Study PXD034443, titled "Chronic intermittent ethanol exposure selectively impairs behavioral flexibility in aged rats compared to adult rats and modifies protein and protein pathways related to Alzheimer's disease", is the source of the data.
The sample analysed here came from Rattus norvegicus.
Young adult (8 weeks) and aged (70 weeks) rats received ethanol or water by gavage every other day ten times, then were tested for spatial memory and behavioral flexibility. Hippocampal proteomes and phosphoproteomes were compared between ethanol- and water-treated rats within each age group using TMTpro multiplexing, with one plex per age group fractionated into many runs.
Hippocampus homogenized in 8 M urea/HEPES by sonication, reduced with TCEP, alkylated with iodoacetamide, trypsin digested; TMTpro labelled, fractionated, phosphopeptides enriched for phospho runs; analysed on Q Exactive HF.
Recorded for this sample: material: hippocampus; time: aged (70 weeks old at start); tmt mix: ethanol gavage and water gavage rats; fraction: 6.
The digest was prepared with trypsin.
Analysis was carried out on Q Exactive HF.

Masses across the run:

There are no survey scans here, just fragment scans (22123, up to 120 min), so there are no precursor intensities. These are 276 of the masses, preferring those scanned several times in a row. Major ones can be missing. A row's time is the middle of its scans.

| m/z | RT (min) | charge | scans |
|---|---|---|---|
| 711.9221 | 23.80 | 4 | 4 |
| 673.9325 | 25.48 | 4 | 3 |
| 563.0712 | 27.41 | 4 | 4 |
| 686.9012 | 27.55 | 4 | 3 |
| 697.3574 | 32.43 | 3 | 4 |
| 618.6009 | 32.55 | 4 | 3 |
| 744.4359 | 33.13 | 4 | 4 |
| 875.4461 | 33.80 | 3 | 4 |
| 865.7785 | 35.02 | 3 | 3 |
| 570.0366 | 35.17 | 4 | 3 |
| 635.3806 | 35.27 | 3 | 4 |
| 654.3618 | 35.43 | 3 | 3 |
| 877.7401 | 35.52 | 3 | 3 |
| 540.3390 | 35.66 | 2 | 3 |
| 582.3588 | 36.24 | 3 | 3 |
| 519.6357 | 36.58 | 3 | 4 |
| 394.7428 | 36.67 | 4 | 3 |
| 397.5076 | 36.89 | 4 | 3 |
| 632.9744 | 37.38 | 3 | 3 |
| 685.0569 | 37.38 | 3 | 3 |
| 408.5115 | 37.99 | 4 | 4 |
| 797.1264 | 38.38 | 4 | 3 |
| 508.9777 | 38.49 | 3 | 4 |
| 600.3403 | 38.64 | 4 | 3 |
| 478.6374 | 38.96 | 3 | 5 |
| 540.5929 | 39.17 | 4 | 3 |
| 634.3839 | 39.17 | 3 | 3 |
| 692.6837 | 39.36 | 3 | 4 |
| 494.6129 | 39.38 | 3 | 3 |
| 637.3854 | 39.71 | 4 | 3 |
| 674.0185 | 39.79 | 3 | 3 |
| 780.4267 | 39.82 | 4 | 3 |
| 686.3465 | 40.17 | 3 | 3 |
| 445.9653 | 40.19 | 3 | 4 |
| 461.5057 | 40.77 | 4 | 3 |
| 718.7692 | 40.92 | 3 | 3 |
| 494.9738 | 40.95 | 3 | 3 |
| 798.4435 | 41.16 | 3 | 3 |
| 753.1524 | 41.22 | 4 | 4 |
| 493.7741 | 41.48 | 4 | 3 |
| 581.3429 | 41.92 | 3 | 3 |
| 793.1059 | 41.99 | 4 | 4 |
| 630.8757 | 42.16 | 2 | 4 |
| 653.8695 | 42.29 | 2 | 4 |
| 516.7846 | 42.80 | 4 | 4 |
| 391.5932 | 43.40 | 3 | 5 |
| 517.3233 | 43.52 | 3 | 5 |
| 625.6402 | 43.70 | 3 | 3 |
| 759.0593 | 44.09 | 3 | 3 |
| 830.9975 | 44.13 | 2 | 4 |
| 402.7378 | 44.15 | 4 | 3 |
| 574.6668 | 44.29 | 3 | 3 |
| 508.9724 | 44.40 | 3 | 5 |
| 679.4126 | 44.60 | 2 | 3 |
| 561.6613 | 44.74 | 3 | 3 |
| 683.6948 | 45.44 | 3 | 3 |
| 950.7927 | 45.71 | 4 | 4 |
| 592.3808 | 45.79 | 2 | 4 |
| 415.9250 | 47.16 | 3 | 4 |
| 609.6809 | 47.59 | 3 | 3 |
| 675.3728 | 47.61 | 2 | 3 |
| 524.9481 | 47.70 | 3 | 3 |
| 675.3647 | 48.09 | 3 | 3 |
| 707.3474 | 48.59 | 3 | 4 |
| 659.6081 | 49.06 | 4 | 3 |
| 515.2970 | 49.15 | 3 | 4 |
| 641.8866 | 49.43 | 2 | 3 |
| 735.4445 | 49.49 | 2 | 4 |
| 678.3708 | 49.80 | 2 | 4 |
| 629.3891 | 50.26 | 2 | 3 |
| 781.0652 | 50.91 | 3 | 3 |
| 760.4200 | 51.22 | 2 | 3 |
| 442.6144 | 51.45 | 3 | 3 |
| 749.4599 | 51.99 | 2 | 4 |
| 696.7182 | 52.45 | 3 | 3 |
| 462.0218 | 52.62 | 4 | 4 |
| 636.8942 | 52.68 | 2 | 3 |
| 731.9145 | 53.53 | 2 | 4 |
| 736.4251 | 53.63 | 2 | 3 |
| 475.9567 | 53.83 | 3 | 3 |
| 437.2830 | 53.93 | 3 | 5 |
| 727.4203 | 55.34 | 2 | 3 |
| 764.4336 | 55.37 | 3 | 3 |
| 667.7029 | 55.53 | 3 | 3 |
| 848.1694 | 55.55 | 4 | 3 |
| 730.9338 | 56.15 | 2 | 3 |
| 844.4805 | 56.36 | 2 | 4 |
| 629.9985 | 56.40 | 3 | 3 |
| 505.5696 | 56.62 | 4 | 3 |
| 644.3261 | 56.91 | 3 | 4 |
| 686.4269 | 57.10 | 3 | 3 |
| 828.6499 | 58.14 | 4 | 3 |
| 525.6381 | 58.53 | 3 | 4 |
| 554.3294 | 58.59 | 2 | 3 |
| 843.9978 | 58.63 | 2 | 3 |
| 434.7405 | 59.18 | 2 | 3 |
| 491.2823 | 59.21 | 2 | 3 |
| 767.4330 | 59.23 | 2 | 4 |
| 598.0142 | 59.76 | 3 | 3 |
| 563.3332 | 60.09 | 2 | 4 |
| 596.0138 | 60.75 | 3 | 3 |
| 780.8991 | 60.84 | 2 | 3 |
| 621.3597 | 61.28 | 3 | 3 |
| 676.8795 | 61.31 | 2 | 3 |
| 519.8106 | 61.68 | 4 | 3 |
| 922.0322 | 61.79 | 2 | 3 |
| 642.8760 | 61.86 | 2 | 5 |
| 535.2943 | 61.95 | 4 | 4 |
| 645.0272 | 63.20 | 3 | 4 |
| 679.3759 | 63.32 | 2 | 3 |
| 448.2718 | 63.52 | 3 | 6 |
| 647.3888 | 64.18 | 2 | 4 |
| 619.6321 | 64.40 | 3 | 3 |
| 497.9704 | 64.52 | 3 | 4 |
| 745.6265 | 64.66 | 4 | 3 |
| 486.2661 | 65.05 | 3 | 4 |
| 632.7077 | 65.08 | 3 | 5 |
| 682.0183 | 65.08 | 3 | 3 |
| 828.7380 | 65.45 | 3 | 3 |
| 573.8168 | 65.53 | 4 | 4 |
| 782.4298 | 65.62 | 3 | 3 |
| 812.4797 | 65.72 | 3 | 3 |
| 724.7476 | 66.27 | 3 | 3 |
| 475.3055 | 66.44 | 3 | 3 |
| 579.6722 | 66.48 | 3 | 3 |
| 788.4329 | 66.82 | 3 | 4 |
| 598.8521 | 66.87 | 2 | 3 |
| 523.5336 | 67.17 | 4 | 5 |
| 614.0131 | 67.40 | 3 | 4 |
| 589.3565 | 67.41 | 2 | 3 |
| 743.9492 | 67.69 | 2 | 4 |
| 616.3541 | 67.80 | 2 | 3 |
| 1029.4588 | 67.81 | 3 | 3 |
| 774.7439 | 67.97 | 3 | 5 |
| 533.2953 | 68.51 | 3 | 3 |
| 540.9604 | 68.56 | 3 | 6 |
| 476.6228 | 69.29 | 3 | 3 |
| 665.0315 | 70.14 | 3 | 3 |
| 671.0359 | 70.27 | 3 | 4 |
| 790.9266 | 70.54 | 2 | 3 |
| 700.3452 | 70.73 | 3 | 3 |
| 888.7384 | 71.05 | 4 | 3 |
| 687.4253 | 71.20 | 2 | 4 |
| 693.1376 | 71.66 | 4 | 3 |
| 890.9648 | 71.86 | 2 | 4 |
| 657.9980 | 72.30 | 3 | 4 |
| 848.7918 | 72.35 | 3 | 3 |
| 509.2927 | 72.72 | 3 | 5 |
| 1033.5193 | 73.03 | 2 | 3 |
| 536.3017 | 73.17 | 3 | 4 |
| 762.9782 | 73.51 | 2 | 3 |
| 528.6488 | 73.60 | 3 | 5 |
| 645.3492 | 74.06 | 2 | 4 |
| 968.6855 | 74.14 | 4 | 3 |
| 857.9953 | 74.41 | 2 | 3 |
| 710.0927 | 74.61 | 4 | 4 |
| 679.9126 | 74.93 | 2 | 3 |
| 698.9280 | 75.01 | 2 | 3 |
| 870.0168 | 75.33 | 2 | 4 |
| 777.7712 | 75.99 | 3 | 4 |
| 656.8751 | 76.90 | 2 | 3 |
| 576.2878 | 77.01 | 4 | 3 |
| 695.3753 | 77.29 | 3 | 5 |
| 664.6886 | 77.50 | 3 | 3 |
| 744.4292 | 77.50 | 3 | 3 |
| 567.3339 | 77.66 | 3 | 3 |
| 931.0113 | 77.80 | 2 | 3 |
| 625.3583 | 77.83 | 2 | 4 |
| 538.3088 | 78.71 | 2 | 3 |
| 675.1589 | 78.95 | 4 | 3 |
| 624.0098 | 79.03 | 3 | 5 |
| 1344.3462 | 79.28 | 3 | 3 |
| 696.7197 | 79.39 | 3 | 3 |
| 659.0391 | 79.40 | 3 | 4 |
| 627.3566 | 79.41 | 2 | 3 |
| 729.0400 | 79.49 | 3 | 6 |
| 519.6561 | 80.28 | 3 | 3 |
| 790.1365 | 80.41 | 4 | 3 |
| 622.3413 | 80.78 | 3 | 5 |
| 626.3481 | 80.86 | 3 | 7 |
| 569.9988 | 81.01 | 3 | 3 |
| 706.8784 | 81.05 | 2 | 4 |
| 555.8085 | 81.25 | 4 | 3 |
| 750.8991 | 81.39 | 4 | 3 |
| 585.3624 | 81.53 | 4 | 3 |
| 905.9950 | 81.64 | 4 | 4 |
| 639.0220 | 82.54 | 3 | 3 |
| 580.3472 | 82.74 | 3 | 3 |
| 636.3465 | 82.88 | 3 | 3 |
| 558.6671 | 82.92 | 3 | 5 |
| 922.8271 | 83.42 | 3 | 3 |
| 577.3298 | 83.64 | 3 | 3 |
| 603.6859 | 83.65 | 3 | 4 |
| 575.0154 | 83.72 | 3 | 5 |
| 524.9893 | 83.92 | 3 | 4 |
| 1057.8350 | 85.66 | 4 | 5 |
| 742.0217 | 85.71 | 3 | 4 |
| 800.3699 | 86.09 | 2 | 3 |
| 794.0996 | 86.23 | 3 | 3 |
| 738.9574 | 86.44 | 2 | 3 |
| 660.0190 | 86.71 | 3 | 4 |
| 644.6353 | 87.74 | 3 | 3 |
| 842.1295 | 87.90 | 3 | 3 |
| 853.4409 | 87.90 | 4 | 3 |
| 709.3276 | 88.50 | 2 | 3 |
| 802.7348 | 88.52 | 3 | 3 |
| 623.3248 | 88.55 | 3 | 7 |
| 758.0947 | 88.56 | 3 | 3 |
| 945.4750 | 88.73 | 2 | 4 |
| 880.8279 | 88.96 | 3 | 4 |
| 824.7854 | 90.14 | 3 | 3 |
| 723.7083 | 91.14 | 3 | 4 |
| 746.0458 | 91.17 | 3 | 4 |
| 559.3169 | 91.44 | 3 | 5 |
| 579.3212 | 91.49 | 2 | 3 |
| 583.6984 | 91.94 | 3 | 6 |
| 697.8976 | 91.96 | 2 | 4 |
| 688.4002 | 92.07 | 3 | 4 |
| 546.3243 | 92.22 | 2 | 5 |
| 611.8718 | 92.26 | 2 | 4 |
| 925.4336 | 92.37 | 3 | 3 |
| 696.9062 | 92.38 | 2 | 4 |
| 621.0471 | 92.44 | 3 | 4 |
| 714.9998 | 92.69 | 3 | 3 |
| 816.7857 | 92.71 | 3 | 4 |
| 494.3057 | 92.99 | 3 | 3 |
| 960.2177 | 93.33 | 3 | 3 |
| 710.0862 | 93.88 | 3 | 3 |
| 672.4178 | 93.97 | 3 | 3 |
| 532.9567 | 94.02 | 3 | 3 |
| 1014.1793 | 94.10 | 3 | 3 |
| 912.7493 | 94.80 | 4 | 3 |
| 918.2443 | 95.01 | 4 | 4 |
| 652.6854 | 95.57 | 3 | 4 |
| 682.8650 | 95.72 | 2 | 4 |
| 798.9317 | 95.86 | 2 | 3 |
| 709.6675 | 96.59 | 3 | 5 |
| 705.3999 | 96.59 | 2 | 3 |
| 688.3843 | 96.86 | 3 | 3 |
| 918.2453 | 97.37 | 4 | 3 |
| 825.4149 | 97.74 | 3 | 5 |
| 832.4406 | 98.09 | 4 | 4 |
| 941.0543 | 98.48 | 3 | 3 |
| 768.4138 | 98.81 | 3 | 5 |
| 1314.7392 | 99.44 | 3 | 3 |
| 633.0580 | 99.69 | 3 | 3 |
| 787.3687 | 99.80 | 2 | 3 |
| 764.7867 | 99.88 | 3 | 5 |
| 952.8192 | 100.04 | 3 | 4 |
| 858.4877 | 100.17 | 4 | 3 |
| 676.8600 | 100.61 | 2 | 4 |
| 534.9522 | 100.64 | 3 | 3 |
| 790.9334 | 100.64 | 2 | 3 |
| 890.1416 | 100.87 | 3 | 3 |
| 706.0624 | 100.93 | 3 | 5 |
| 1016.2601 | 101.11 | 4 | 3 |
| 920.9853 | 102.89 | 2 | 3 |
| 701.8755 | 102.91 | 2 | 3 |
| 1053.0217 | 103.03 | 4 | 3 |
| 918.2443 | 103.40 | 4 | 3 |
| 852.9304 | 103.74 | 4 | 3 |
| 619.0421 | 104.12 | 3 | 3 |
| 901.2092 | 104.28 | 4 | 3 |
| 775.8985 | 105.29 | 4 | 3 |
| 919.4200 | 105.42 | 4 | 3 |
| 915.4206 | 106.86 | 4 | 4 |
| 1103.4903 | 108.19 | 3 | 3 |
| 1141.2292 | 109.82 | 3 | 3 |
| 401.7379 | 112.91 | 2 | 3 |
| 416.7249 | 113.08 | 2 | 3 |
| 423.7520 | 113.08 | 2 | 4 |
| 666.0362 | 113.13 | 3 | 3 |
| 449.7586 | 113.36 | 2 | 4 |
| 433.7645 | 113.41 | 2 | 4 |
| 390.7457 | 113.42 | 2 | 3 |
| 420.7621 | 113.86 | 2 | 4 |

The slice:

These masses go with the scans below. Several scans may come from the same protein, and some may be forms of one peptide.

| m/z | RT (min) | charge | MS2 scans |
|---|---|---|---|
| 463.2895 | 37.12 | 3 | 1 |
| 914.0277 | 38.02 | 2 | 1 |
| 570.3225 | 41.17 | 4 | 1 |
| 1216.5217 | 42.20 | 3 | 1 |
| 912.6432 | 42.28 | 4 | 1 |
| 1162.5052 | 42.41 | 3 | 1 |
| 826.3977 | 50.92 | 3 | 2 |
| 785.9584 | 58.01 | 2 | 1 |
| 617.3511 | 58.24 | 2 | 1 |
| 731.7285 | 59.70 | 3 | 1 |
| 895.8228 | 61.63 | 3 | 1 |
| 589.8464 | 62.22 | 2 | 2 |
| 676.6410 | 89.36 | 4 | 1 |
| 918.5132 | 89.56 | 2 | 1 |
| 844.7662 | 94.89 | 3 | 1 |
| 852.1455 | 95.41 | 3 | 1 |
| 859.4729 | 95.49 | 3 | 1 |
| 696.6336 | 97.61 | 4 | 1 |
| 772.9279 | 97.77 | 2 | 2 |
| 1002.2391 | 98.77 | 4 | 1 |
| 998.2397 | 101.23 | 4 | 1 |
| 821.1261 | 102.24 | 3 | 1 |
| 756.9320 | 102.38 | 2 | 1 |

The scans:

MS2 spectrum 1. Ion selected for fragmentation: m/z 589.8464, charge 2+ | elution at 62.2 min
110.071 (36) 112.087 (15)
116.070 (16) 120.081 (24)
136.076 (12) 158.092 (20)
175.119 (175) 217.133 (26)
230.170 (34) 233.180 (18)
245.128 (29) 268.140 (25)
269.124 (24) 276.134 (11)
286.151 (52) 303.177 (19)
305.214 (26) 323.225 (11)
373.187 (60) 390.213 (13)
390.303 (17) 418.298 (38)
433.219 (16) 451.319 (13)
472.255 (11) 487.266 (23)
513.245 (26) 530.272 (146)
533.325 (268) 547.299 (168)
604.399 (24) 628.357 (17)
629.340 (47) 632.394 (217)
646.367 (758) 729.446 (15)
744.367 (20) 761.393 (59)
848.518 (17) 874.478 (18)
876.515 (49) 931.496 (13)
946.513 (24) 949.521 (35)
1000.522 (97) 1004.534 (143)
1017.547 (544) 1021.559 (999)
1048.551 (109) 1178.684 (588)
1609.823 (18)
Annotation:
imm. R-17: 112.087
imm. F: 120.081
y1-17: 158.092
y1: 175.119
int. PF-28: 217.133
int. PF: 245.128
int. FQ: 276.134
y2-17: 286.151
y2: 303.177
whole tag: 305.214
int. PFQ: 373.187
a1: 390.303
b1: 418.298
y3-17: 433.219
int. VPFQ: 472.255
y4-17: 530.272
b2: 533.325
y4: 547.299
a3: 604.399
y5-17: 629.340
b3: 632.394
y5: 646.367
b4: 729.446
y6-17: 744.367
y6: 761.393
a5: 848.518
b5: 876.515
precursor: 1178.684
Candidate peptides:
1. [TMTpro]-LDVPFQR - very high, 99%

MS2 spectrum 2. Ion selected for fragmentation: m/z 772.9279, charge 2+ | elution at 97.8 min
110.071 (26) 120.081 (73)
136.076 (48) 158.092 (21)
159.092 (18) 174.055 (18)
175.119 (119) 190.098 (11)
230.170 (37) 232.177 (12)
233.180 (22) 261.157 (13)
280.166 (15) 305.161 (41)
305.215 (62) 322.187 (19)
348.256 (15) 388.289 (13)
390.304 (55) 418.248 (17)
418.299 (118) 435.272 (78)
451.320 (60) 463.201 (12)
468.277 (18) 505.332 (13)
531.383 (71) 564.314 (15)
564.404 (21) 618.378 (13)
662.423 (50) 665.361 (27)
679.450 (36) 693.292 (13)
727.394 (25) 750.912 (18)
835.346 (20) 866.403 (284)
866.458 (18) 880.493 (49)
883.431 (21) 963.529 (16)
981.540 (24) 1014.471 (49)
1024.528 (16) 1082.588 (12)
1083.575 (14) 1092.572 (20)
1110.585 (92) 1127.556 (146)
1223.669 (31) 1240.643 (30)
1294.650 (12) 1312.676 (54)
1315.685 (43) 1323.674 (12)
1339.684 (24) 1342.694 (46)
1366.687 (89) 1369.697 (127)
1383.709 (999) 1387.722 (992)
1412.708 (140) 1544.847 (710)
Annotation:
imm. F: 120.081
y1-17: 158.092
imm. W: 159.092
y1: 175.119
y2-17: 305.161
whole tag: 305.215
y2: 322.187
a1: 390.304
y3-17: 418.248
b1: 418.299
y3: 435.272
int. LMW[Dioxidation]: 463.201
b2: 531.383
y4: 564.314
b3: 662.423
y5: 665.361
y6-17: 866.403
b4: 880.493
y6: 883.431
b5-18: 963.529
b5: 981.540
y7: 1014.471
a6: 1082.588
b6-18: 1092.572
b6: 1110.585
y8: 1127.556
b7: 1223.669
precursor: 1544.847
Candidate peptides:
1. [TMTpro]-ILMW[Dioxidation]TELFR - high, 90%

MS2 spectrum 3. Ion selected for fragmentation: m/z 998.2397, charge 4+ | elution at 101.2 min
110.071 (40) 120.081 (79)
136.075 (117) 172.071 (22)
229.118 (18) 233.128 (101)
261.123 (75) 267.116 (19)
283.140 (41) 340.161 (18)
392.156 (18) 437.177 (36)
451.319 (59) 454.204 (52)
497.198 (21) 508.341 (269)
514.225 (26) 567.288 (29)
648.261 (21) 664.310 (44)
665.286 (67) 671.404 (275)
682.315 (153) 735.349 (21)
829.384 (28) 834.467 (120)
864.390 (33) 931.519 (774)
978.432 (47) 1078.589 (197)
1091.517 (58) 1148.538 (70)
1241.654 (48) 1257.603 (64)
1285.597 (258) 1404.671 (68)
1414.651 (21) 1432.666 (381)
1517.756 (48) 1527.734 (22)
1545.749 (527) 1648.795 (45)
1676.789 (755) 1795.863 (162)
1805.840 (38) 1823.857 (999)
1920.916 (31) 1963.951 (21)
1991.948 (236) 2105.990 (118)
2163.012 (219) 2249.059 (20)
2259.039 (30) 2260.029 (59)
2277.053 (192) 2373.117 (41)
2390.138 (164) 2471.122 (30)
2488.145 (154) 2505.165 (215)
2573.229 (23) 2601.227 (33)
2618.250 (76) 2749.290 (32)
Annotation:
imm. H: 110.071
imm. F: 120.081
imm. Y: 136.075
int. NG: 172.071
int. ID: 229.118
int. PY-28: 233.128
int. PY: 261.123
int. PAN: 283.140
int. PANG: 340.161
y1: 451.319
int. PANGN: 454.204
y2: 508.341
int. PANGNI: 567.288
b3: 664.310
y3: 671.404
b4: 735.349
y4: 834.467
b5: 864.390
y5: 931.519
b6: 978.432
y6: 1078.589
b7: 1091.517
b8: 1148.538
y7: 1241.654
a9: 1257.603
b9: 1285.597
a10: 1404.671
b10-18: 1414.651
b10: 1432.666
a11: 1517.756
b11-18: 1527.734
b11: 1545.749
a12: 1648.795
b12: 1676.789
a13: 1795.863
b13-18: 1805.840
b13: 1823.857
b14: 1920.916
a15: 1963.951
b15: 1991.948
b16: 2105.990
b17: 2163.012
a18: 2249.059
b18-18: 2259.039
b18-17: 2260.029
b18: 2277.053
b19-17: 2373.117
b19: 2390.138
b20-17: 2488.145
b20: 2505.165
b21-17: 2601.227
b21: 2618.250
b22: 2749.290
Candidate peptides:
1. [TMTpro]-DEDAENLGHFIMFPANGNIDLMYFPYYGK[TMTpro] - very high, 99%

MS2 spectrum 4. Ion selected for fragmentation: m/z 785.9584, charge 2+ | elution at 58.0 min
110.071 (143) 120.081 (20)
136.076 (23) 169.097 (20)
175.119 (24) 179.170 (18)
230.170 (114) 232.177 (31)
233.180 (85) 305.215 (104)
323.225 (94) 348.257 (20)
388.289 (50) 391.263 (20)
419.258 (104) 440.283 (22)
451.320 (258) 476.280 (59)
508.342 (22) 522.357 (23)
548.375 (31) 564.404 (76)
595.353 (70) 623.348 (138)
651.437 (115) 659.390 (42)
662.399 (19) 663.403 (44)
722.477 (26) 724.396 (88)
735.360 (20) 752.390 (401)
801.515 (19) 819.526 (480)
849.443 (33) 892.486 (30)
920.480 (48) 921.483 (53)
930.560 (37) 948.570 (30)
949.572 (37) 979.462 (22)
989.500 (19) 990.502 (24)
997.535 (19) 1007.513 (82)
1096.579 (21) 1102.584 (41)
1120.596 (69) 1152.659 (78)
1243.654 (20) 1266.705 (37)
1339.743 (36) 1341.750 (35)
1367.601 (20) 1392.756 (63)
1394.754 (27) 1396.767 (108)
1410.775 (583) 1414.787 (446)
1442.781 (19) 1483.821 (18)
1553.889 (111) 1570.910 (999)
Annotation:
imm. F: 120.081
whole tag: 305.215
a1: 391.263
b1: 419.258
y1: 451.320
b2: 476.280
y2: 564.404
a3: 595.353
b3: 623.348
y3: 651.437
y4: 722.477
a4: 724.396
b4-17: 735.360
b4: 752.390
y5-18: 801.515
y5: 819.526
b5: 849.443
a6: 892.486
b6: 920.480
b6 isotope: 921.483
y6-18: 930.560
y6: 948.570
b7-18: 989.500
b7: 1007.513
b8-18: 1102.584
b8: 1120.596
y8: 1152.659
precursor: 1570.910
Candidate peptides:
1. [TMTpro]-NGFEPASLK[TMTpro] - very high, 99%

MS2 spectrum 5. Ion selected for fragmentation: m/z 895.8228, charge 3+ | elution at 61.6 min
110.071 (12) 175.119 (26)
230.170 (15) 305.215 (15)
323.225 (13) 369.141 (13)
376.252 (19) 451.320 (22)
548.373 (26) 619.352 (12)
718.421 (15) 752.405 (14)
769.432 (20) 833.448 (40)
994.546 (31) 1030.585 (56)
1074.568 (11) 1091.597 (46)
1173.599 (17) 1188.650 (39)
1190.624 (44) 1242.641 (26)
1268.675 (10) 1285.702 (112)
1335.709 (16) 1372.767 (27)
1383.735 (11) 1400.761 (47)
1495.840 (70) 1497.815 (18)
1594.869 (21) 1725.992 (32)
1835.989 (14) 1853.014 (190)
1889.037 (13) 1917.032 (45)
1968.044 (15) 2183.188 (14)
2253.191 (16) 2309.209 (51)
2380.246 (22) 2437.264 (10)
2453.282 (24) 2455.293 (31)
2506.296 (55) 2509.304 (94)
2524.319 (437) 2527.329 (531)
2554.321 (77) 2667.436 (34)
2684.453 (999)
Annotation:
y1: 175.119
whole tag: 305.215
b1: 376.252
b3: 619.352
b4: 718.421
y7-17: 752.405
y7: 769.432
b5: 833.448
y9: 994.546
y10-17: 1074.568
y10: 1091.597
b8-17: 1173.599
y11: 1188.650
b8: 1190.624
y12-17: 1268.675
y12: 1285.702
a10: 1372.767
b10-17: 1383.735
b10: 1400.761
y14: 1495.840
b11: 1497.815
b12: 1594.869
y17-17: 1835.989
y17: 1853.014
a15: 1889.037
b15: 1917.032
y18: 1968.044
y20: 2253.191
Candidate peptides:
1. [TMTpro]-AGWVDNSRPLPPPPQPLGAQQR - very high, 99%

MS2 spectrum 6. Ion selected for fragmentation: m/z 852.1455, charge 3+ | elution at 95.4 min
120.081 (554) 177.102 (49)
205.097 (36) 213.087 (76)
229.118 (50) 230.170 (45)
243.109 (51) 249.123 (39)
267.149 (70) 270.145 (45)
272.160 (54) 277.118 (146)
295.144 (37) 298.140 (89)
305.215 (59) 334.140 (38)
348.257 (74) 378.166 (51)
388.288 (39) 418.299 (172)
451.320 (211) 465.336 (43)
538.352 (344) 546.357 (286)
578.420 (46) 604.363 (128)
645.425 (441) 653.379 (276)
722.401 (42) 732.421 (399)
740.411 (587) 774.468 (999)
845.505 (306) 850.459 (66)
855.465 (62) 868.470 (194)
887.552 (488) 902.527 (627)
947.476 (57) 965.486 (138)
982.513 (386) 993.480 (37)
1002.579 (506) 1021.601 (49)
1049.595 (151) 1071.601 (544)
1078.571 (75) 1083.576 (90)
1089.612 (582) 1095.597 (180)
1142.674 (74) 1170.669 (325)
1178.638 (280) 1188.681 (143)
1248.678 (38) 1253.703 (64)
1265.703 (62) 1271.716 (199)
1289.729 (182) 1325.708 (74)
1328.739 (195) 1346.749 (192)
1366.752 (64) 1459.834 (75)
Annotation:
int. VE: 229.118
int. NQ: 243.109
int. TGL: 272.160
whole tag: 305.215
b1: 418.299
y1: 451.320
y2: 538.352
b2: 546.357
b3: 645.425
y3: 653.379
y4-18: 722.401
y4: 740.411
b4: 774.468
y5-18: 850.459
y5: 868.470
b5: 887.552
y6-17: 965.486
y6: 982.513
b6: 1002.579
b7-18: 1071.601
y7-17: 1078.571
b7: 1089.612
y7: 1095.597
b8-18: 1170.669
b8: 1188.681
y9-17: 1248.678
y9: 1265.703
b9-18: 1271.716
b9: 1289.729
b10-18: 1328.739
b10: 1346.749
y10: 1366.752
b11: 1459.834
Candidate peptides:
1. [TMTpro]-LQVELDSVTGLLNQSDSK[TMTpro] - very high, 99%

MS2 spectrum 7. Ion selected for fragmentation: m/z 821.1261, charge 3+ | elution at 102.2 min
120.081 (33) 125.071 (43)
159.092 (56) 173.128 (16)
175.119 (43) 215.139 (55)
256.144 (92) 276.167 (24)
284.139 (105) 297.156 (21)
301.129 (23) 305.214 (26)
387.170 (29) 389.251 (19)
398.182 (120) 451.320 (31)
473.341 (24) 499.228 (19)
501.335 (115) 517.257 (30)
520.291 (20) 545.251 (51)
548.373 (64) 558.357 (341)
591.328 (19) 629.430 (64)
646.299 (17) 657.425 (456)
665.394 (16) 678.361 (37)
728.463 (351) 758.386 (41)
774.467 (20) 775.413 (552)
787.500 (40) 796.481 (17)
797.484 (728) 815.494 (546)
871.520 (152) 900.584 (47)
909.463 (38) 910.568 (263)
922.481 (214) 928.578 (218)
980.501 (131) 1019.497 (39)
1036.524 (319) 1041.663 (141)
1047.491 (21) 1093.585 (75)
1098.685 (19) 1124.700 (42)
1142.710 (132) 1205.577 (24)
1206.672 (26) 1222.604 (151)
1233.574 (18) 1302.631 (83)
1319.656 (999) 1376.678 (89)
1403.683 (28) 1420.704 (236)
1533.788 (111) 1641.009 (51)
Annotation:
imm. F: 120.081
imm. W: 159.092
y1: 175.119
int. IT: 215.139
int. PW-28: 256.144
y2: 276.167
int. PW: 284.139
int. WN: 301.129
whole tag: 305.214
int. PSAM: 387.170
y3: 389.251
int. PWN: 398.182
a2: 473.341
int. TPWN: 499.228
b2: 501.335
y4: 520.291
int. PWNF: 545.251
b3: 558.357
y5: 591.328
a4: 629.430
b4: 657.425
y6: 678.361
b5: 728.463
y7-17: 758.386
y7: 775.413
a6: 787.500
b6-18: 797.484
b6: 815.494
a7: 900.584
b7-18: 910.568
y8: 922.481
b7: 928.578
y9-17: 1019.497
y9: 1036.524
b8: 1041.663
b9-18: 1124.700
b9: 1142.710
y10-17: 1205.577
y10: 1222.604
y11-17: 1302.631
y11: 1319.656
y12-17: 1403.683
y12: 1420.704
y13: 1533.788
Candidate peptides:
1. [TMTpro]-PVGVASIITPWNFPSAMITR - very high, 99%

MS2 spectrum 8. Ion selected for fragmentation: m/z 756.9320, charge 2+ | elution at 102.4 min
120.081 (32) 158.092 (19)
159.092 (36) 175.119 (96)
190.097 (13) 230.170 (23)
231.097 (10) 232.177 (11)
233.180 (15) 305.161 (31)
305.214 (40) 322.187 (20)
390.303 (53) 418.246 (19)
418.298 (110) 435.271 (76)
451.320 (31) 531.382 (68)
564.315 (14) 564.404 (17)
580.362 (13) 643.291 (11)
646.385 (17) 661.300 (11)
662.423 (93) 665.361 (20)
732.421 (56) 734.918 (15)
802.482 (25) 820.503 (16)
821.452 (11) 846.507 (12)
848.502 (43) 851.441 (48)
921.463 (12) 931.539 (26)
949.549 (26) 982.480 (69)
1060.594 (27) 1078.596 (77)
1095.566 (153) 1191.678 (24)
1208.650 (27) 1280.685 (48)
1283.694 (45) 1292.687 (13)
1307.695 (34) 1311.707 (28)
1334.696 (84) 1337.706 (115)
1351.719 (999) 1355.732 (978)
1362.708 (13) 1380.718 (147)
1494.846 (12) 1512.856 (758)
Relative to scan 2, the neutral mass is about 31.99 Da lighter. Shared peaks include scan 2's b1, b2, b3, y1, y2, y3, y4 and y5. Shifted by that mass: that scan's b4 to 848.502, b5 to 949.549, b6 to 1078.596, b7 to 1191.678, y6 to 851.441.
Annotation:
imm. F: 120.081
y1-17: 158.092
imm. W: 159.092
y1: 175.119
y2-17: 305.161
whole tag: 305.214
y2: 322.187
a1: 390.303
y3-17: 418.246
b1: 418.298
y3: 435.271
b2: 531.382
y4: 564.315
b3: 662.423
y5: 665.361
a4: 820.503
b4: 848.502
y6: 851.441
b5-18: 931.539
b5: 949.549
y7: 982.480
b6: 1078.596
y8: 1095.566
b7: 1191.678
precursor: 1512.856
Candidate peptides:
1. [TMTpro]-ILMWTELFR - very high, 99%

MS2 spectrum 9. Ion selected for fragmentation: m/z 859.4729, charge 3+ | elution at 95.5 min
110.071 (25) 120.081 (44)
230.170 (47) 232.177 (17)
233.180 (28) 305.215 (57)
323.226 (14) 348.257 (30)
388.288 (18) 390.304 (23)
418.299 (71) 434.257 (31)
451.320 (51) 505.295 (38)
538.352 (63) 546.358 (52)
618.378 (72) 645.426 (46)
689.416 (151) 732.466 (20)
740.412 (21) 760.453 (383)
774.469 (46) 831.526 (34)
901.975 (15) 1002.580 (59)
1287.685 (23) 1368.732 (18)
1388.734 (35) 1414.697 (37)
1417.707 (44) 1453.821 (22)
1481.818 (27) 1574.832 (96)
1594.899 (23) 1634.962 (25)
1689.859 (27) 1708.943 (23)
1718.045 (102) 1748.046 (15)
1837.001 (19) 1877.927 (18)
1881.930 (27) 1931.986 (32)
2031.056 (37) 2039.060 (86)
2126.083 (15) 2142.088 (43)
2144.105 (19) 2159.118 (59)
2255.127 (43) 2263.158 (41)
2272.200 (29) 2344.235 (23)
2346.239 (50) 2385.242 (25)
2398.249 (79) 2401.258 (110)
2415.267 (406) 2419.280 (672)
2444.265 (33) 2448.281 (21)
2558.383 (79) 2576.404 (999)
Annotation: no ion series assigned
Candidate peptides: no peptide assigned

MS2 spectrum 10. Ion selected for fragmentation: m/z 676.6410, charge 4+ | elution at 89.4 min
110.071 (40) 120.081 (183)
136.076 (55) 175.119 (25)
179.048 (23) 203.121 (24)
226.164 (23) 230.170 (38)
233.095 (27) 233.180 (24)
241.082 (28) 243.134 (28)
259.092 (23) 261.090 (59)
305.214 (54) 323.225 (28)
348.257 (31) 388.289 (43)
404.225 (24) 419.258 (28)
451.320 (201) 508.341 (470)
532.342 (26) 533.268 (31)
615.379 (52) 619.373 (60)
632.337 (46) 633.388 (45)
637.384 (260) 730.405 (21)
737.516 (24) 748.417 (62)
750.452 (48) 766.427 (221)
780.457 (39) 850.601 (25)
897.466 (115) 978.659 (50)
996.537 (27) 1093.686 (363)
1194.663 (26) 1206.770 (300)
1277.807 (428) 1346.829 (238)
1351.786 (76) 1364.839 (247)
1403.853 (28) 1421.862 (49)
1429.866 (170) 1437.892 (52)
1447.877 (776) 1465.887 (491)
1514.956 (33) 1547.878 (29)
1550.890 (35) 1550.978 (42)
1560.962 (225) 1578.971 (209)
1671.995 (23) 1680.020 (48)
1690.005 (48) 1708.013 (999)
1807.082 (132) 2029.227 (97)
Annotation:
y1^2: 226.164
int. ME-28: 233.095
int. EE-18: 241.082
int. IE: 243.134
int. EE: 259.092
int. ME: 261.090
whole tag: 305.214
y1: 451.320
y2: 508.341
y3-18: 619.373
y3: 637.384
b1: 737.516
y4-18: 748.417
y4: 766.427
b2: 850.601
y5: 897.466
b3: 978.659
y6: 996.537
b4: 1093.686
b5: 1206.770
b6: 1277.807
b7-18: 1346.829
b7: 1364.839
a8: 1437.892
b8-18: 1447.877
b8: 1465.887
a9: 1550.978
b9-18: 1560.962
b9: 1578.971
a10: 1680.020
b10-18: 1690.005
b10: 1708.013
b11: 1807.082
Candidate peptides:
1. [TMTpro]-K[TMTpro]LQDLASTIEVMEEGK[TMTpro] - very high, 99%

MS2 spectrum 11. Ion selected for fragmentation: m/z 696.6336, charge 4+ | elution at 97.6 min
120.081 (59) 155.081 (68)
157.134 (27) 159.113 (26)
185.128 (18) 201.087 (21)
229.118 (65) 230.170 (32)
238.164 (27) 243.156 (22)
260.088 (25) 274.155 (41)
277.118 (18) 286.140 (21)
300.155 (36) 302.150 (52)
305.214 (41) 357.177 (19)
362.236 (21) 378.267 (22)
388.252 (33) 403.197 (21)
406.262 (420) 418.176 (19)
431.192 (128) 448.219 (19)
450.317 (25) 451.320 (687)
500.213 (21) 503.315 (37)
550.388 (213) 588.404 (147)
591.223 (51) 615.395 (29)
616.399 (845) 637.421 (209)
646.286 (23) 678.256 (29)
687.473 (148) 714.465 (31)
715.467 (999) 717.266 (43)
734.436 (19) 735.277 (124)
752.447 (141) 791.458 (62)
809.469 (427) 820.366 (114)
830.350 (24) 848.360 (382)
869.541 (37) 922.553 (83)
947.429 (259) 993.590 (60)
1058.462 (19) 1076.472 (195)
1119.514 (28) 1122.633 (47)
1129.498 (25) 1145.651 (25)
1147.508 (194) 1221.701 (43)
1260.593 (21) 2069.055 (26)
Annotation:
imm. F: 120.081
int. PG: 155.081
int. AL-28: 157.134
int. AL: 185.128
int. EA: 201.087
int. VE: 229.118
int. GDS: 260.088
int. FE: 277.118
int. LGD: 286.140
int. VEA: 300.155
int. PGF: 302.150
whole tag: 305.214
int. ALGD: 357.177
a1: 378.267
b1: 406.262
int. C[Carbamidomethyl]SGI: 418.176
int. PGFE: 431.192
y1: 451.320
b2: 503.315
y2: 550.388
a3: 588.404
int. PGFEC[Carbamidomethyl]: 591.223
b3: 616.399
y3: 637.421
int. PGFEC[Carbamidomethyl]S: 678.256
a4: 687.473
b4: 715.467
y4-18: 734.436
y4: 752.447
y5-18: 791.458
y5: 809.469
b6: 869.541
y6: 922.553
y7: 993.590
y8: 1122.633
b8: 1145.651
y9: 1221.701
y17: 2069.055
Candidate peptides:
1. [TMTpro]-TPLVPGFEC[Carbamidomethyl]SGIVEALGDSVK[TMTpro] - very high, 99%

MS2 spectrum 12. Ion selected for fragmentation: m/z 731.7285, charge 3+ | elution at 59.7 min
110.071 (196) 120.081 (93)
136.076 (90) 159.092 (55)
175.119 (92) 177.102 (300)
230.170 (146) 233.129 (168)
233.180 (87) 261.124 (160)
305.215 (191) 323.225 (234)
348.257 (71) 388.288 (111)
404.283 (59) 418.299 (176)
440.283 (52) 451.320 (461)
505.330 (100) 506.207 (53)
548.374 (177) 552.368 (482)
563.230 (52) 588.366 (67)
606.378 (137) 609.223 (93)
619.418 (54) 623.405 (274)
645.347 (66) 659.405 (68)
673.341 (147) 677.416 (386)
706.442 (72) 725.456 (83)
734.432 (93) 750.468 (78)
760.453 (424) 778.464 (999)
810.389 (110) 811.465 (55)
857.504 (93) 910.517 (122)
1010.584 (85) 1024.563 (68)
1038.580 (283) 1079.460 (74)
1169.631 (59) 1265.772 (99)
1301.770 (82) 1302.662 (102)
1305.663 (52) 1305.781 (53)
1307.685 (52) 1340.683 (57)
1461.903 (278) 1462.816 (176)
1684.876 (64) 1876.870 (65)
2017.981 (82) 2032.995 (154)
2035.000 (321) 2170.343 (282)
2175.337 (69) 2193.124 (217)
Annotation:
imm. Y: 136.076
int. PY-28: 233.129
int. PY: 261.124
whole tag: 305.215
b1: 418.299
y1: 451.320
b2: 505.330
int. PYMN: 506.207
y2: 552.368
int. PYMNG: 563.230
b3-18: 588.366
b3: 606.378
y3: 623.405
b4-18: 659.405
b4: 677.416
y4-18: 706.442
a5: 750.468
b5-18: 760.453
b5: 778.464
b6-18: 857.504
y6: 910.517
a7: 1010.584
y7: 1024.563
b7: 1038.580
b8: 1169.631
b10: 1340.683
Candidate peptides:
1. [TMTpro]-ISTATPYMNGETATK[TMTpro] - very high, 99%

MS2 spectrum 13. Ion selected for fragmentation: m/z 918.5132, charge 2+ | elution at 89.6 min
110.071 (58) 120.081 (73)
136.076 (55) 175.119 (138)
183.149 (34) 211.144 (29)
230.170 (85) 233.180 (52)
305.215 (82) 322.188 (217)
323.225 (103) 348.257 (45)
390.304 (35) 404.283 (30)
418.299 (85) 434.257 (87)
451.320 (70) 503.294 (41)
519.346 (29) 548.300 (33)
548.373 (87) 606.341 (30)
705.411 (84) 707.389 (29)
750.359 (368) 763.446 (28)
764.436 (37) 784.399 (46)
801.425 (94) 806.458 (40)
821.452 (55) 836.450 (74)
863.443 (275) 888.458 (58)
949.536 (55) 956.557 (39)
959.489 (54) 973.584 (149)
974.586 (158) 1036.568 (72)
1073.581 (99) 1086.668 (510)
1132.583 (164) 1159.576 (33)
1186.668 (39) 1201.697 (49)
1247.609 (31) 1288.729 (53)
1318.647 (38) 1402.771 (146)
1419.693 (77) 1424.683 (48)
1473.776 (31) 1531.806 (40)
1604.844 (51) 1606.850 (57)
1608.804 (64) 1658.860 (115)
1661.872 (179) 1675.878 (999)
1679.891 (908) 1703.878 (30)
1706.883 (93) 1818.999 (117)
Annotation:
imm. F: 120.081
y1: 175.119
whole tag: 305.215
b1: 434.257
y4: 503.294
b2: 548.300
b4: 750.359
y6: 763.446
b5: 863.443
y8-17: 956.557
y8: 973.584
y8 isotope: 974.586
b7: 1073.581
y9: 1086.668
b8: 1186.668
y10: 1201.697
y11: 1288.729
y12: 1402.771
Candidate peptides:
1. [TMTpro]-ENSDIPILFSLQR - very high, 99%

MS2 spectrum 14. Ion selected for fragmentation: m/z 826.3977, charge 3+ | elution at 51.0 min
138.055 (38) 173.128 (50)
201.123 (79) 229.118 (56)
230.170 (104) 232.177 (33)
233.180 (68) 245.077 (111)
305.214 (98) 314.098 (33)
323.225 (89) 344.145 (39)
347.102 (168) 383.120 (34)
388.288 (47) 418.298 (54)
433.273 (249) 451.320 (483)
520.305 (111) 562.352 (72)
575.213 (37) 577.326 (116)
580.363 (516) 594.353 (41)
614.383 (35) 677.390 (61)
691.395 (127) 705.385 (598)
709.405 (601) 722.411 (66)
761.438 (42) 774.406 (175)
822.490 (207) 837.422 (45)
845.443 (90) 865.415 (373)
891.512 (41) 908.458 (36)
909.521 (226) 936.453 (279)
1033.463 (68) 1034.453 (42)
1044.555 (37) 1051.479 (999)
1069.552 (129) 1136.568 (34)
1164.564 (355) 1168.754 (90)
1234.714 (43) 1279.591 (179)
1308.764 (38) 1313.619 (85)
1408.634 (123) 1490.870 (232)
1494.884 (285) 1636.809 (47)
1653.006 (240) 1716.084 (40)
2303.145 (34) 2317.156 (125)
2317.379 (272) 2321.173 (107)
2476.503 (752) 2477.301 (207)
Annotation:
int. SL-28: 173.128
int. SL: 201.123
int. DI: 229.118
int. DE: 245.077
whole tag: 305.214
int. DID: 344.145
int. C[Carbamidomethyl]AD: 347.102
b1: 433.273
y1: 451.320
b2: 520.305
y2-18: 562.352
b3: 577.326
y2: 580.363
a4: 677.390
y3-18: 691.395
b4: 705.385
y3: 709.405
y4: 822.490
a5: 837.422
b5: 865.415
y5-18: 891.512
a6: 908.458
y5: 909.521
b6: 936.453
b7-18: 1033.463
b7-17: 1034.453
b7: 1051.479
y6: 1069.552
a8: 1136.568
b8: 1164.564
b9: 1279.591
y8: 1313.619
b10: 1408.634
Candidate peptides:
1. [TMTpro]-QSGQC[Carbamidomethyl]ADIDEC[Carbamidomethyl]SLEEK[TMTpro] - very high, 99%

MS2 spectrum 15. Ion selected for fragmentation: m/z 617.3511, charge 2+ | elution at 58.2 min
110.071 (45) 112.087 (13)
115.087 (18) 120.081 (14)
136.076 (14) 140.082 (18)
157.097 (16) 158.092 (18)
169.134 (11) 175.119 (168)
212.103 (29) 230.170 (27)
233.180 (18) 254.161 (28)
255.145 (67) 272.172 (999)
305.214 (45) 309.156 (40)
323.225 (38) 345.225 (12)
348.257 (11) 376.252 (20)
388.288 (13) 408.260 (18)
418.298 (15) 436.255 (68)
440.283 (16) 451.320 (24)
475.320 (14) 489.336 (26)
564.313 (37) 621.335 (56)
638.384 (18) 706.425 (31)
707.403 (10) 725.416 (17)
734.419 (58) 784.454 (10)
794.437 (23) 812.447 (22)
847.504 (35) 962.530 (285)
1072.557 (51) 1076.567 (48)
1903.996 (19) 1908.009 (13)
Annotation:
imm. R-17: 112.087
y1-17: 158.092
y1: 175.119
y2-18: 254.161
y2-17: 255.145
y2: 272.172
whole tag: 305.214
a1: 408.260
b1: 436.255
b2: 564.313
b3: 621.335
a4: 706.425
b4: 734.419
b5: 847.504
b6: 962.530
Candidate peptides:
1. [TMTpro]-MQGILDPR - very high, 99%

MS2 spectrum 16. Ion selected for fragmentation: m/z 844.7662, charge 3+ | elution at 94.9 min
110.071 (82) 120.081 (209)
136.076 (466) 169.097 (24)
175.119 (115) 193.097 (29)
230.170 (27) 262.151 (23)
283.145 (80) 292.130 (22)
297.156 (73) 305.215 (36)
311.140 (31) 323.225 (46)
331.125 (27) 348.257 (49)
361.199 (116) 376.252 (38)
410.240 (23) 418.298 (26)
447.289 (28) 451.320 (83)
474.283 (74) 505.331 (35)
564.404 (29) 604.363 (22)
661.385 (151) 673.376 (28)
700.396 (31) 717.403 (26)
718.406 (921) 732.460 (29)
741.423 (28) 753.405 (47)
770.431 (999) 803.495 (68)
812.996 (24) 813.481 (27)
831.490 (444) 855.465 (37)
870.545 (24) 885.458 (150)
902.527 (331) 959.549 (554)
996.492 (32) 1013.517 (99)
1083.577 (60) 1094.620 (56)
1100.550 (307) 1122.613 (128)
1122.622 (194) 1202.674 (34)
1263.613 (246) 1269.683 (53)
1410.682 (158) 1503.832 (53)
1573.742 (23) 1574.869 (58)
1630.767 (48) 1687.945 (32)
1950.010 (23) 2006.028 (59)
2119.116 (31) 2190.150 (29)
Annotation:
imm. F: 120.081
imm. Y: 136.076
int. PA: 169.097
y1: 175.119
int. YF-28: 283.145
int. AGY: 292.130
int. PAQ: 297.156
whole tag: 305.215
int. YF: 311.140
int. SQD: 331.125
a1: 348.257
y2: 361.199
b1: 376.252
int. PAQI: 410.240
b2: 447.289
y3: 474.283
b4: 661.385
y5: 673.376
b5-18: 700.396
b5: 718.406
y6-17: 753.405
y6: 770.431
a6: 803.495
b6-18: 813.481
b6: 831.490
y7: 885.458
b7: 902.527
b8: 959.549
y8-17: 996.492
y8: 1013.517
a9: 1094.620
y9: 1100.550
b9: 1122.613
y10: 1263.613
b10: 1269.683
y11: 1410.682
y12: 1573.742
y13: 1630.767
Candidate peptides:
1. [TMTpro]-AADVGLAGYFYSQDPAQIWR - very high, 99%

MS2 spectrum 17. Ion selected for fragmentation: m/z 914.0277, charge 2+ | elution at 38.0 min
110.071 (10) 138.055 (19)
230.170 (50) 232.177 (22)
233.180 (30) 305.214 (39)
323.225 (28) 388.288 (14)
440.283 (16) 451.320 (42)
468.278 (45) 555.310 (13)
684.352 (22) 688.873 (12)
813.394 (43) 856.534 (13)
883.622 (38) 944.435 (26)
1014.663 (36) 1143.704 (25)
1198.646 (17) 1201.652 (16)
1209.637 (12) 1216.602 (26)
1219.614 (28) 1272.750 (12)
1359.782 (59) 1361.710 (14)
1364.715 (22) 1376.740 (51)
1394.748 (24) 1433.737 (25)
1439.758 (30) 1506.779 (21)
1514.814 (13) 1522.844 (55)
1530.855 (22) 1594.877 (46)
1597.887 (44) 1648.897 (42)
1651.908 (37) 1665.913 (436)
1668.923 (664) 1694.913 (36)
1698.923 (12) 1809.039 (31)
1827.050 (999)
Annotation:
whole tag: 305.214
a1: 440.283
y1: 451.320
b1: 468.278
b2: 555.310
b3: 684.352
b6^2: 688.873
b4: 813.394
y2: 883.622
b5: 944.435
y3: 1014.663
y4: 1143.704
y5: 1272.750
y6: 1359.782
b6: 1376.740
precursor: 1827.050
Candidate peptides:
1. [TMTpro]-YSEEMK[TMTpro]K[TMTpro] - high, 90%

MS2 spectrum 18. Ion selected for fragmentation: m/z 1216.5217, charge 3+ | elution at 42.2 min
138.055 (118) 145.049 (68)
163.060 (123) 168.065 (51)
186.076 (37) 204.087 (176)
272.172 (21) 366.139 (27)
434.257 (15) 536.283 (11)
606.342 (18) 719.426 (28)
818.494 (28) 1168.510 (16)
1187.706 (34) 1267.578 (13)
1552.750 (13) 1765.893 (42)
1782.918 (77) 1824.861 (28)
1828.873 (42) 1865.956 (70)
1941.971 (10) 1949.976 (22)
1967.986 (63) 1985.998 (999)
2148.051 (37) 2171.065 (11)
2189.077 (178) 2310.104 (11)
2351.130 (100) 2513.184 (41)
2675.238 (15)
Annotation:
HexNAc fragment: 138.055
HexNAc-2H2O: 168.065
HexNAc-H2O: 186.076
HexNAc: 204.087
y2: 272.172
HexHexNAc: 366.139
b1: 434.257
y4: 536.283
b3: 606.342
b4: 719.426
b5: 818.494
Y0: 1782.918
Y1: 1985.998
Y2: 2189.077
Y3: 2351.130
Y4: 2513.184
Y5: 2675.238
Candidate peptides:
1. [TMTpro]-EATIVGEN[Glycan:HexNAc2Hex9]ETYPR - high, 90%

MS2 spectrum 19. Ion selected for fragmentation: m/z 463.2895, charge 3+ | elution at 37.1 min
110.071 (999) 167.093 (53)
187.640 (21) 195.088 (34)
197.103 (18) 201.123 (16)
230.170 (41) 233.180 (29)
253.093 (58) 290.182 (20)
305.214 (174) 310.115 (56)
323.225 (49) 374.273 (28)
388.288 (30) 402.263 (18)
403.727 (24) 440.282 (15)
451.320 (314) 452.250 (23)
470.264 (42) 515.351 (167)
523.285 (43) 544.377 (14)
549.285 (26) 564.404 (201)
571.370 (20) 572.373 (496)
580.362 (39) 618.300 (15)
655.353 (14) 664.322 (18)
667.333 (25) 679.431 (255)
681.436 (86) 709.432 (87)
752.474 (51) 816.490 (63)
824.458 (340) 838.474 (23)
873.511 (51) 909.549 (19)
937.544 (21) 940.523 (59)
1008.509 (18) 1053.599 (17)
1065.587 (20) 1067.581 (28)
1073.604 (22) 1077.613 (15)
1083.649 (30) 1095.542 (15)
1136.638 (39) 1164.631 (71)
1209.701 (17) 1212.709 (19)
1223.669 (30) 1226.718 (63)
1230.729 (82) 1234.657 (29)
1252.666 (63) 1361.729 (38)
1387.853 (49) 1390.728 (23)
Annotation:
imm. H: 110.071
int. GH-28: 167.093
int. GH: 195.088
int. HD: 253.093
whole tag: 305.214
int. GHD: 310.115
a1: 374.273
b1: 402.263
b5-18^2: 403.727
y1: 451.320
b2: 515.351
a3: 544.377
y2: 564.404
b3: 572.373
y3: 679.431
a4: 681.436
b4: 709.432
y4: 816.490
b5: 824.458
y5: 873.511
a6: 909.549
b6: 937.544
precursor: 1387.853
Candidate peptides:
1. [TMTpro]-PIGHDIK[TMTpro] - very high, 99%

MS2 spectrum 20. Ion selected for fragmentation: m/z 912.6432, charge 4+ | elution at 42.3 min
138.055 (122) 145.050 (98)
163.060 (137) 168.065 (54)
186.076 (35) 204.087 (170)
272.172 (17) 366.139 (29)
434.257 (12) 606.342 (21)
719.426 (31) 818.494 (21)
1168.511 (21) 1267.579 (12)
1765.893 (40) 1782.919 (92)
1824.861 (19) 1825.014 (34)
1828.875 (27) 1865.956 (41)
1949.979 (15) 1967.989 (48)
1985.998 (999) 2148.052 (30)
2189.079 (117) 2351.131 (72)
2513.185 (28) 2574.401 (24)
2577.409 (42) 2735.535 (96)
Annotation:
HexNAc fragment: 138.055
HexNAc-2H2O: 168.065
HexNAc-H2O: 186.076
HexNAc: 204.087
y2: 272.172
HexHexNAc: 366.139
b1: 434.257
b3: 606.342
b4: 719.426
b5: 818.494
Y0: 1782.919
Y1: 1985.998
Y2: 2189.079
Y3: 2351.131
Y4: 2513.185
Candidate peptides:
1. [TMTpro]-EATIVGEN[Glycan:HexNAc2Hex9]ETYPR - high, 90%

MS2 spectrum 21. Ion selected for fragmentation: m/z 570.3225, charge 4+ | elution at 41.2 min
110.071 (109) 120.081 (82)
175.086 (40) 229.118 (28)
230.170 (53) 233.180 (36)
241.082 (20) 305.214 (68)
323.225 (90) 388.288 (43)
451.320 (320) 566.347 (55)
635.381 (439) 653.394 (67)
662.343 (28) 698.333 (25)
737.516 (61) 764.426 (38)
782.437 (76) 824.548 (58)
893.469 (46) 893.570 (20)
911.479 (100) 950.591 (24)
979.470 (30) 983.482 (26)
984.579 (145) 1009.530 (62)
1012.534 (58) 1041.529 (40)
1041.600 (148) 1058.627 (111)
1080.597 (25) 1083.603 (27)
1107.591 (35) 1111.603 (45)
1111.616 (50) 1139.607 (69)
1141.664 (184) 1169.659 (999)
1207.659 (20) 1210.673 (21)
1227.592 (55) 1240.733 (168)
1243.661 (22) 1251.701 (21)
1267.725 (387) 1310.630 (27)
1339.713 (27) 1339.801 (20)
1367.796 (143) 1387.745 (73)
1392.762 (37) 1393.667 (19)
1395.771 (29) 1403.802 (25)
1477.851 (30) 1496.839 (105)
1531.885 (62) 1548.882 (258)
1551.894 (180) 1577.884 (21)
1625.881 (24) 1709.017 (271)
Annotation:
whole tag: 305.214
y1: 451.320
y2-18: 635.381
y2: 653.394
b1: 737.516
y3-18: 764.426
y3: 782.437
b2: 824.548
y4-18: 893.469
y4: 911.479
b3: 984.579
b4: 1041.600
a5: 1141.664
b5: 1169.659
b6-17: 1251.701
a7: 1339.801
b7: 1367.796
b8: 1496.839
b9: 1625.881
Candidate peptides:
1. [TMTpro]-K[TMTpro]SC[Carbamidomethyl]GQVVEEW[Oxidation]K[TMTpro] - high, 90%

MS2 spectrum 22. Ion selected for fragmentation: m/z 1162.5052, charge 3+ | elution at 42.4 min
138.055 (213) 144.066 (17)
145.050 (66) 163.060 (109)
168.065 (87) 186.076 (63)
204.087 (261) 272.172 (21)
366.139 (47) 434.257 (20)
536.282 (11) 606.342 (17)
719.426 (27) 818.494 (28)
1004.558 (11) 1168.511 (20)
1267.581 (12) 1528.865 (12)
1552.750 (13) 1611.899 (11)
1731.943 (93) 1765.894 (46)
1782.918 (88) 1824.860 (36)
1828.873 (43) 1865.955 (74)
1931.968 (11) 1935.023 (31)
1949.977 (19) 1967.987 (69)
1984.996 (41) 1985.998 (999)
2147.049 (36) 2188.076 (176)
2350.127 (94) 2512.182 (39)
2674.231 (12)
Annotation:
HexNAc fragment: 138.055
HexNAc fragment: 144.066
HexNAc-2H2O: 168.065
HexNAc-H2O: 186.076
HexNAc: 204.087
y2: 272.172
HexHexNAc: 366.139
b1: 434.257
y4: 536.282
b3: 606.342
b4: 719.426
b5: 818.494
b7: 1004.558
Y0: 1782.918
Y1: 1985.998
Candidate peptides:
1. [TMTpro]-EATIVGEN[Glycan:HexNAc2Hex8]ETYPR - high, 90%

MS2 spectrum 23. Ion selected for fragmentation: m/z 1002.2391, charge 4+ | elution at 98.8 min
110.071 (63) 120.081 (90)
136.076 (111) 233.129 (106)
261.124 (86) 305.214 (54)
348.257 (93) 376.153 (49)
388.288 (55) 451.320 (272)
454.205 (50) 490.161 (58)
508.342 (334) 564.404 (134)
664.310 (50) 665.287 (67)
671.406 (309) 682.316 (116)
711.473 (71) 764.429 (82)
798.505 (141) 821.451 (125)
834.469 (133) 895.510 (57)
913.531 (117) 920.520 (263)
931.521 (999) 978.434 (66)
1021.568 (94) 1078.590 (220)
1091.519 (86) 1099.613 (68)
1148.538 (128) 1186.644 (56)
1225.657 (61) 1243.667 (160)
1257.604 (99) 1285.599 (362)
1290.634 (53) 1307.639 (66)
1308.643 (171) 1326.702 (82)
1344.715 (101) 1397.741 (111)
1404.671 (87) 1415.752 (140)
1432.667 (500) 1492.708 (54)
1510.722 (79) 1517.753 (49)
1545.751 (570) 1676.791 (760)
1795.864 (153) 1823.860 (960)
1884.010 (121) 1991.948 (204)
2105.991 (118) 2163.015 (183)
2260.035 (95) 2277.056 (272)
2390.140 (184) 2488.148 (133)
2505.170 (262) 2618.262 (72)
Against scan 3, the neutral mass is about 16.00 Da heavier. Shared peaks include that scan's b20, b21, y1, y2, y3, y4, y5 and y6.
Annotation:
imm. H: 110.071
imm. F: 120.081
imm. Y: 136.076
int. PY-28: 233.129
int. PY: 261.124
whole tag: 305.214
int. DLM[Oxidation]: 376.153
y1: 451.320
int. PANGN: 454.205
y2: 508.342
b3: 664.310
y3: 671.406
y4: 834.469
y5: 931.521
b6: 978.434
y6: 1078.590
b7: 1091.519
b8: 1148.538
a9: 1257.604
b9: 1285.599
a10: 1404.671
b10: 1432.667
a11: 1517.753
b11: 1545.751
b12: 1676.791
a13: 1795.864
b13: 1823.860
b15: 1991.948
b16: 2105.991
b17: 2163.015
b18-17: 2260.035
b18: 2277.056
b19: 2390.140
b20-17: 2488.148
b20: 2505.170
b21: 2618.262
Candidate peptides:
1. [TMTpro]-DEDAENLGHFIMFPANGNIDLM[Oxidation]YFPYYGK[TMTpro] - very high, 99%

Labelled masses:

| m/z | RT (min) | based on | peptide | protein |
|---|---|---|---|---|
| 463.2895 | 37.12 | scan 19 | [TMTpro]-PIGHDIK[TMTpro] | Gphn |
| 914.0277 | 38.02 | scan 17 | [TMTpro]-YSEEMK[TMTpro]K[TMTpro] | Pura |
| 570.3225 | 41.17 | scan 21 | [TMTpro]-K[TMTpro]SC[Carbamidomethyl]GQVVEEW[Oxidation]K[TMTpro] | Atp1b2 |
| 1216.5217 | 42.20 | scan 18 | [TMTpro]-EATIVGEN[Glycan:HexNAc2Hex9]ETYPR | Sel1l |
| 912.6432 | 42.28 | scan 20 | [TMTpro]-EATIVGEN[Glycan:HexNAc2Hex9]ETYPR | Sel1l |
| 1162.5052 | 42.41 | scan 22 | [TMTpro]-EATIVGEN[Glycan:HexNAc2Hex8]ETYPR | Sel1l |
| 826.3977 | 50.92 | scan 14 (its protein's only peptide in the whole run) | [TMTpro]-QSGQC[Carbamidomethyl]ADIDEC[Carbamidomethyl]SLEEK[TMTpro] | Creld2 (rests on one peptide) |
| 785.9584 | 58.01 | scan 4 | [TMTpro]-NGFEPASLK[TMTpro] | Myh9 |
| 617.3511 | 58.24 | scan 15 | [TMTpro]-MQGILDPR | Gphn |
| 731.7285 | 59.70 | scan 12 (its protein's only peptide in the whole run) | [TMTpro]-ISTATPYMNGETATK[TMTpro] | Pik3ca (rests on one peptide) |
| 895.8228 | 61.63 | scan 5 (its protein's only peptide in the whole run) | [TMTpro]-AGWVDNSRPLPPPPQPLGAQQR | Lmtk3 (rests on one peptide) |
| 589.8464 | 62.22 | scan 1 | [TMTpro]-LDVPFQR | Gdpd1 |
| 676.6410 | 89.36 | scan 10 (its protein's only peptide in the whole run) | [TMTpro]-K[TMTpro]LQDLASTIEVMEEGK[TMTpro] | Myh11 (rests on one peptide) |
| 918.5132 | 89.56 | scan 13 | [TMTpro]-ENSDIPILFSLQR | Gdpd1 |
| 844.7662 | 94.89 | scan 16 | [TMTpro]-AADVGLAGYFYSQDPAQIWR | Aldh5a1 |
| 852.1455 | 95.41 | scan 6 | [TMTpro]-LQVELDSVTGLLNQSDSK[TMTpro] | Myh9 |
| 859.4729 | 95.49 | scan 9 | unassigned | - |
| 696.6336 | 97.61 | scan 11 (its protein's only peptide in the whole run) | [TMTpro]-TPLVPGFEC[Carbamidomethyl]SGIVEALGDSVK[TMTpro] | Vat1l (rests on one peptide) |
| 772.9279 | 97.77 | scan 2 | [TMTpro]-ILMW[Dioxidation]TELFR | Ndufs8 |
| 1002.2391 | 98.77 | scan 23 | [TMTpro]-DEDAENLGHFIMFPANGNIDLM[Oxidation]YFPYYGK[TMTpro] | Atp1b2 |
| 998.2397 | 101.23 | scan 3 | [TMTpro]-DEDAENLGHFIMFPANGNIDLMYFPYYGK[TMTpro] | Atp1b2 |
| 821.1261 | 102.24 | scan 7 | [TMTpro]-PVGVASIITPWNFPSAMITR | Aldh5a1 |
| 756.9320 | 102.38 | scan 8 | [TMTpro]-ILMWTELFR | Ndufs8 |

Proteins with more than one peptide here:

- Scans 1 and 13: 2 peptides of Lysophospholipase D GDPD1 (Gdpd1, Q0VGK4). These scans cover residues 116-122 and 192-204 of its 314 residues.
- Scans 3, 21 and 23: 2 peptides of Sodium/potassium-transporting ATPase subunit beta-2 (Atp1b2, P13638). These scans cover residues 8-18 and 205-233 of its 290 residues.
- Scans 4 and 6: 2 peptides of Myosin-9 (Myh9, Q62812). These scans cover residues 39-47 and 1278-1295 of its 1961 residues.
- Scans 7 and 16: 2 peptides of Succinate-semialdehyde dehydrogenase, mitochondrial (Aldh5a1, P51650). These scans cover residues 182-201 and 449-468 of its 523 residues.
- Scans 15 and 19: 2 peptides of Gephyrin (Gphn, Q03555). These scans cover residues 491-497 and 678-685 of its 768 residues.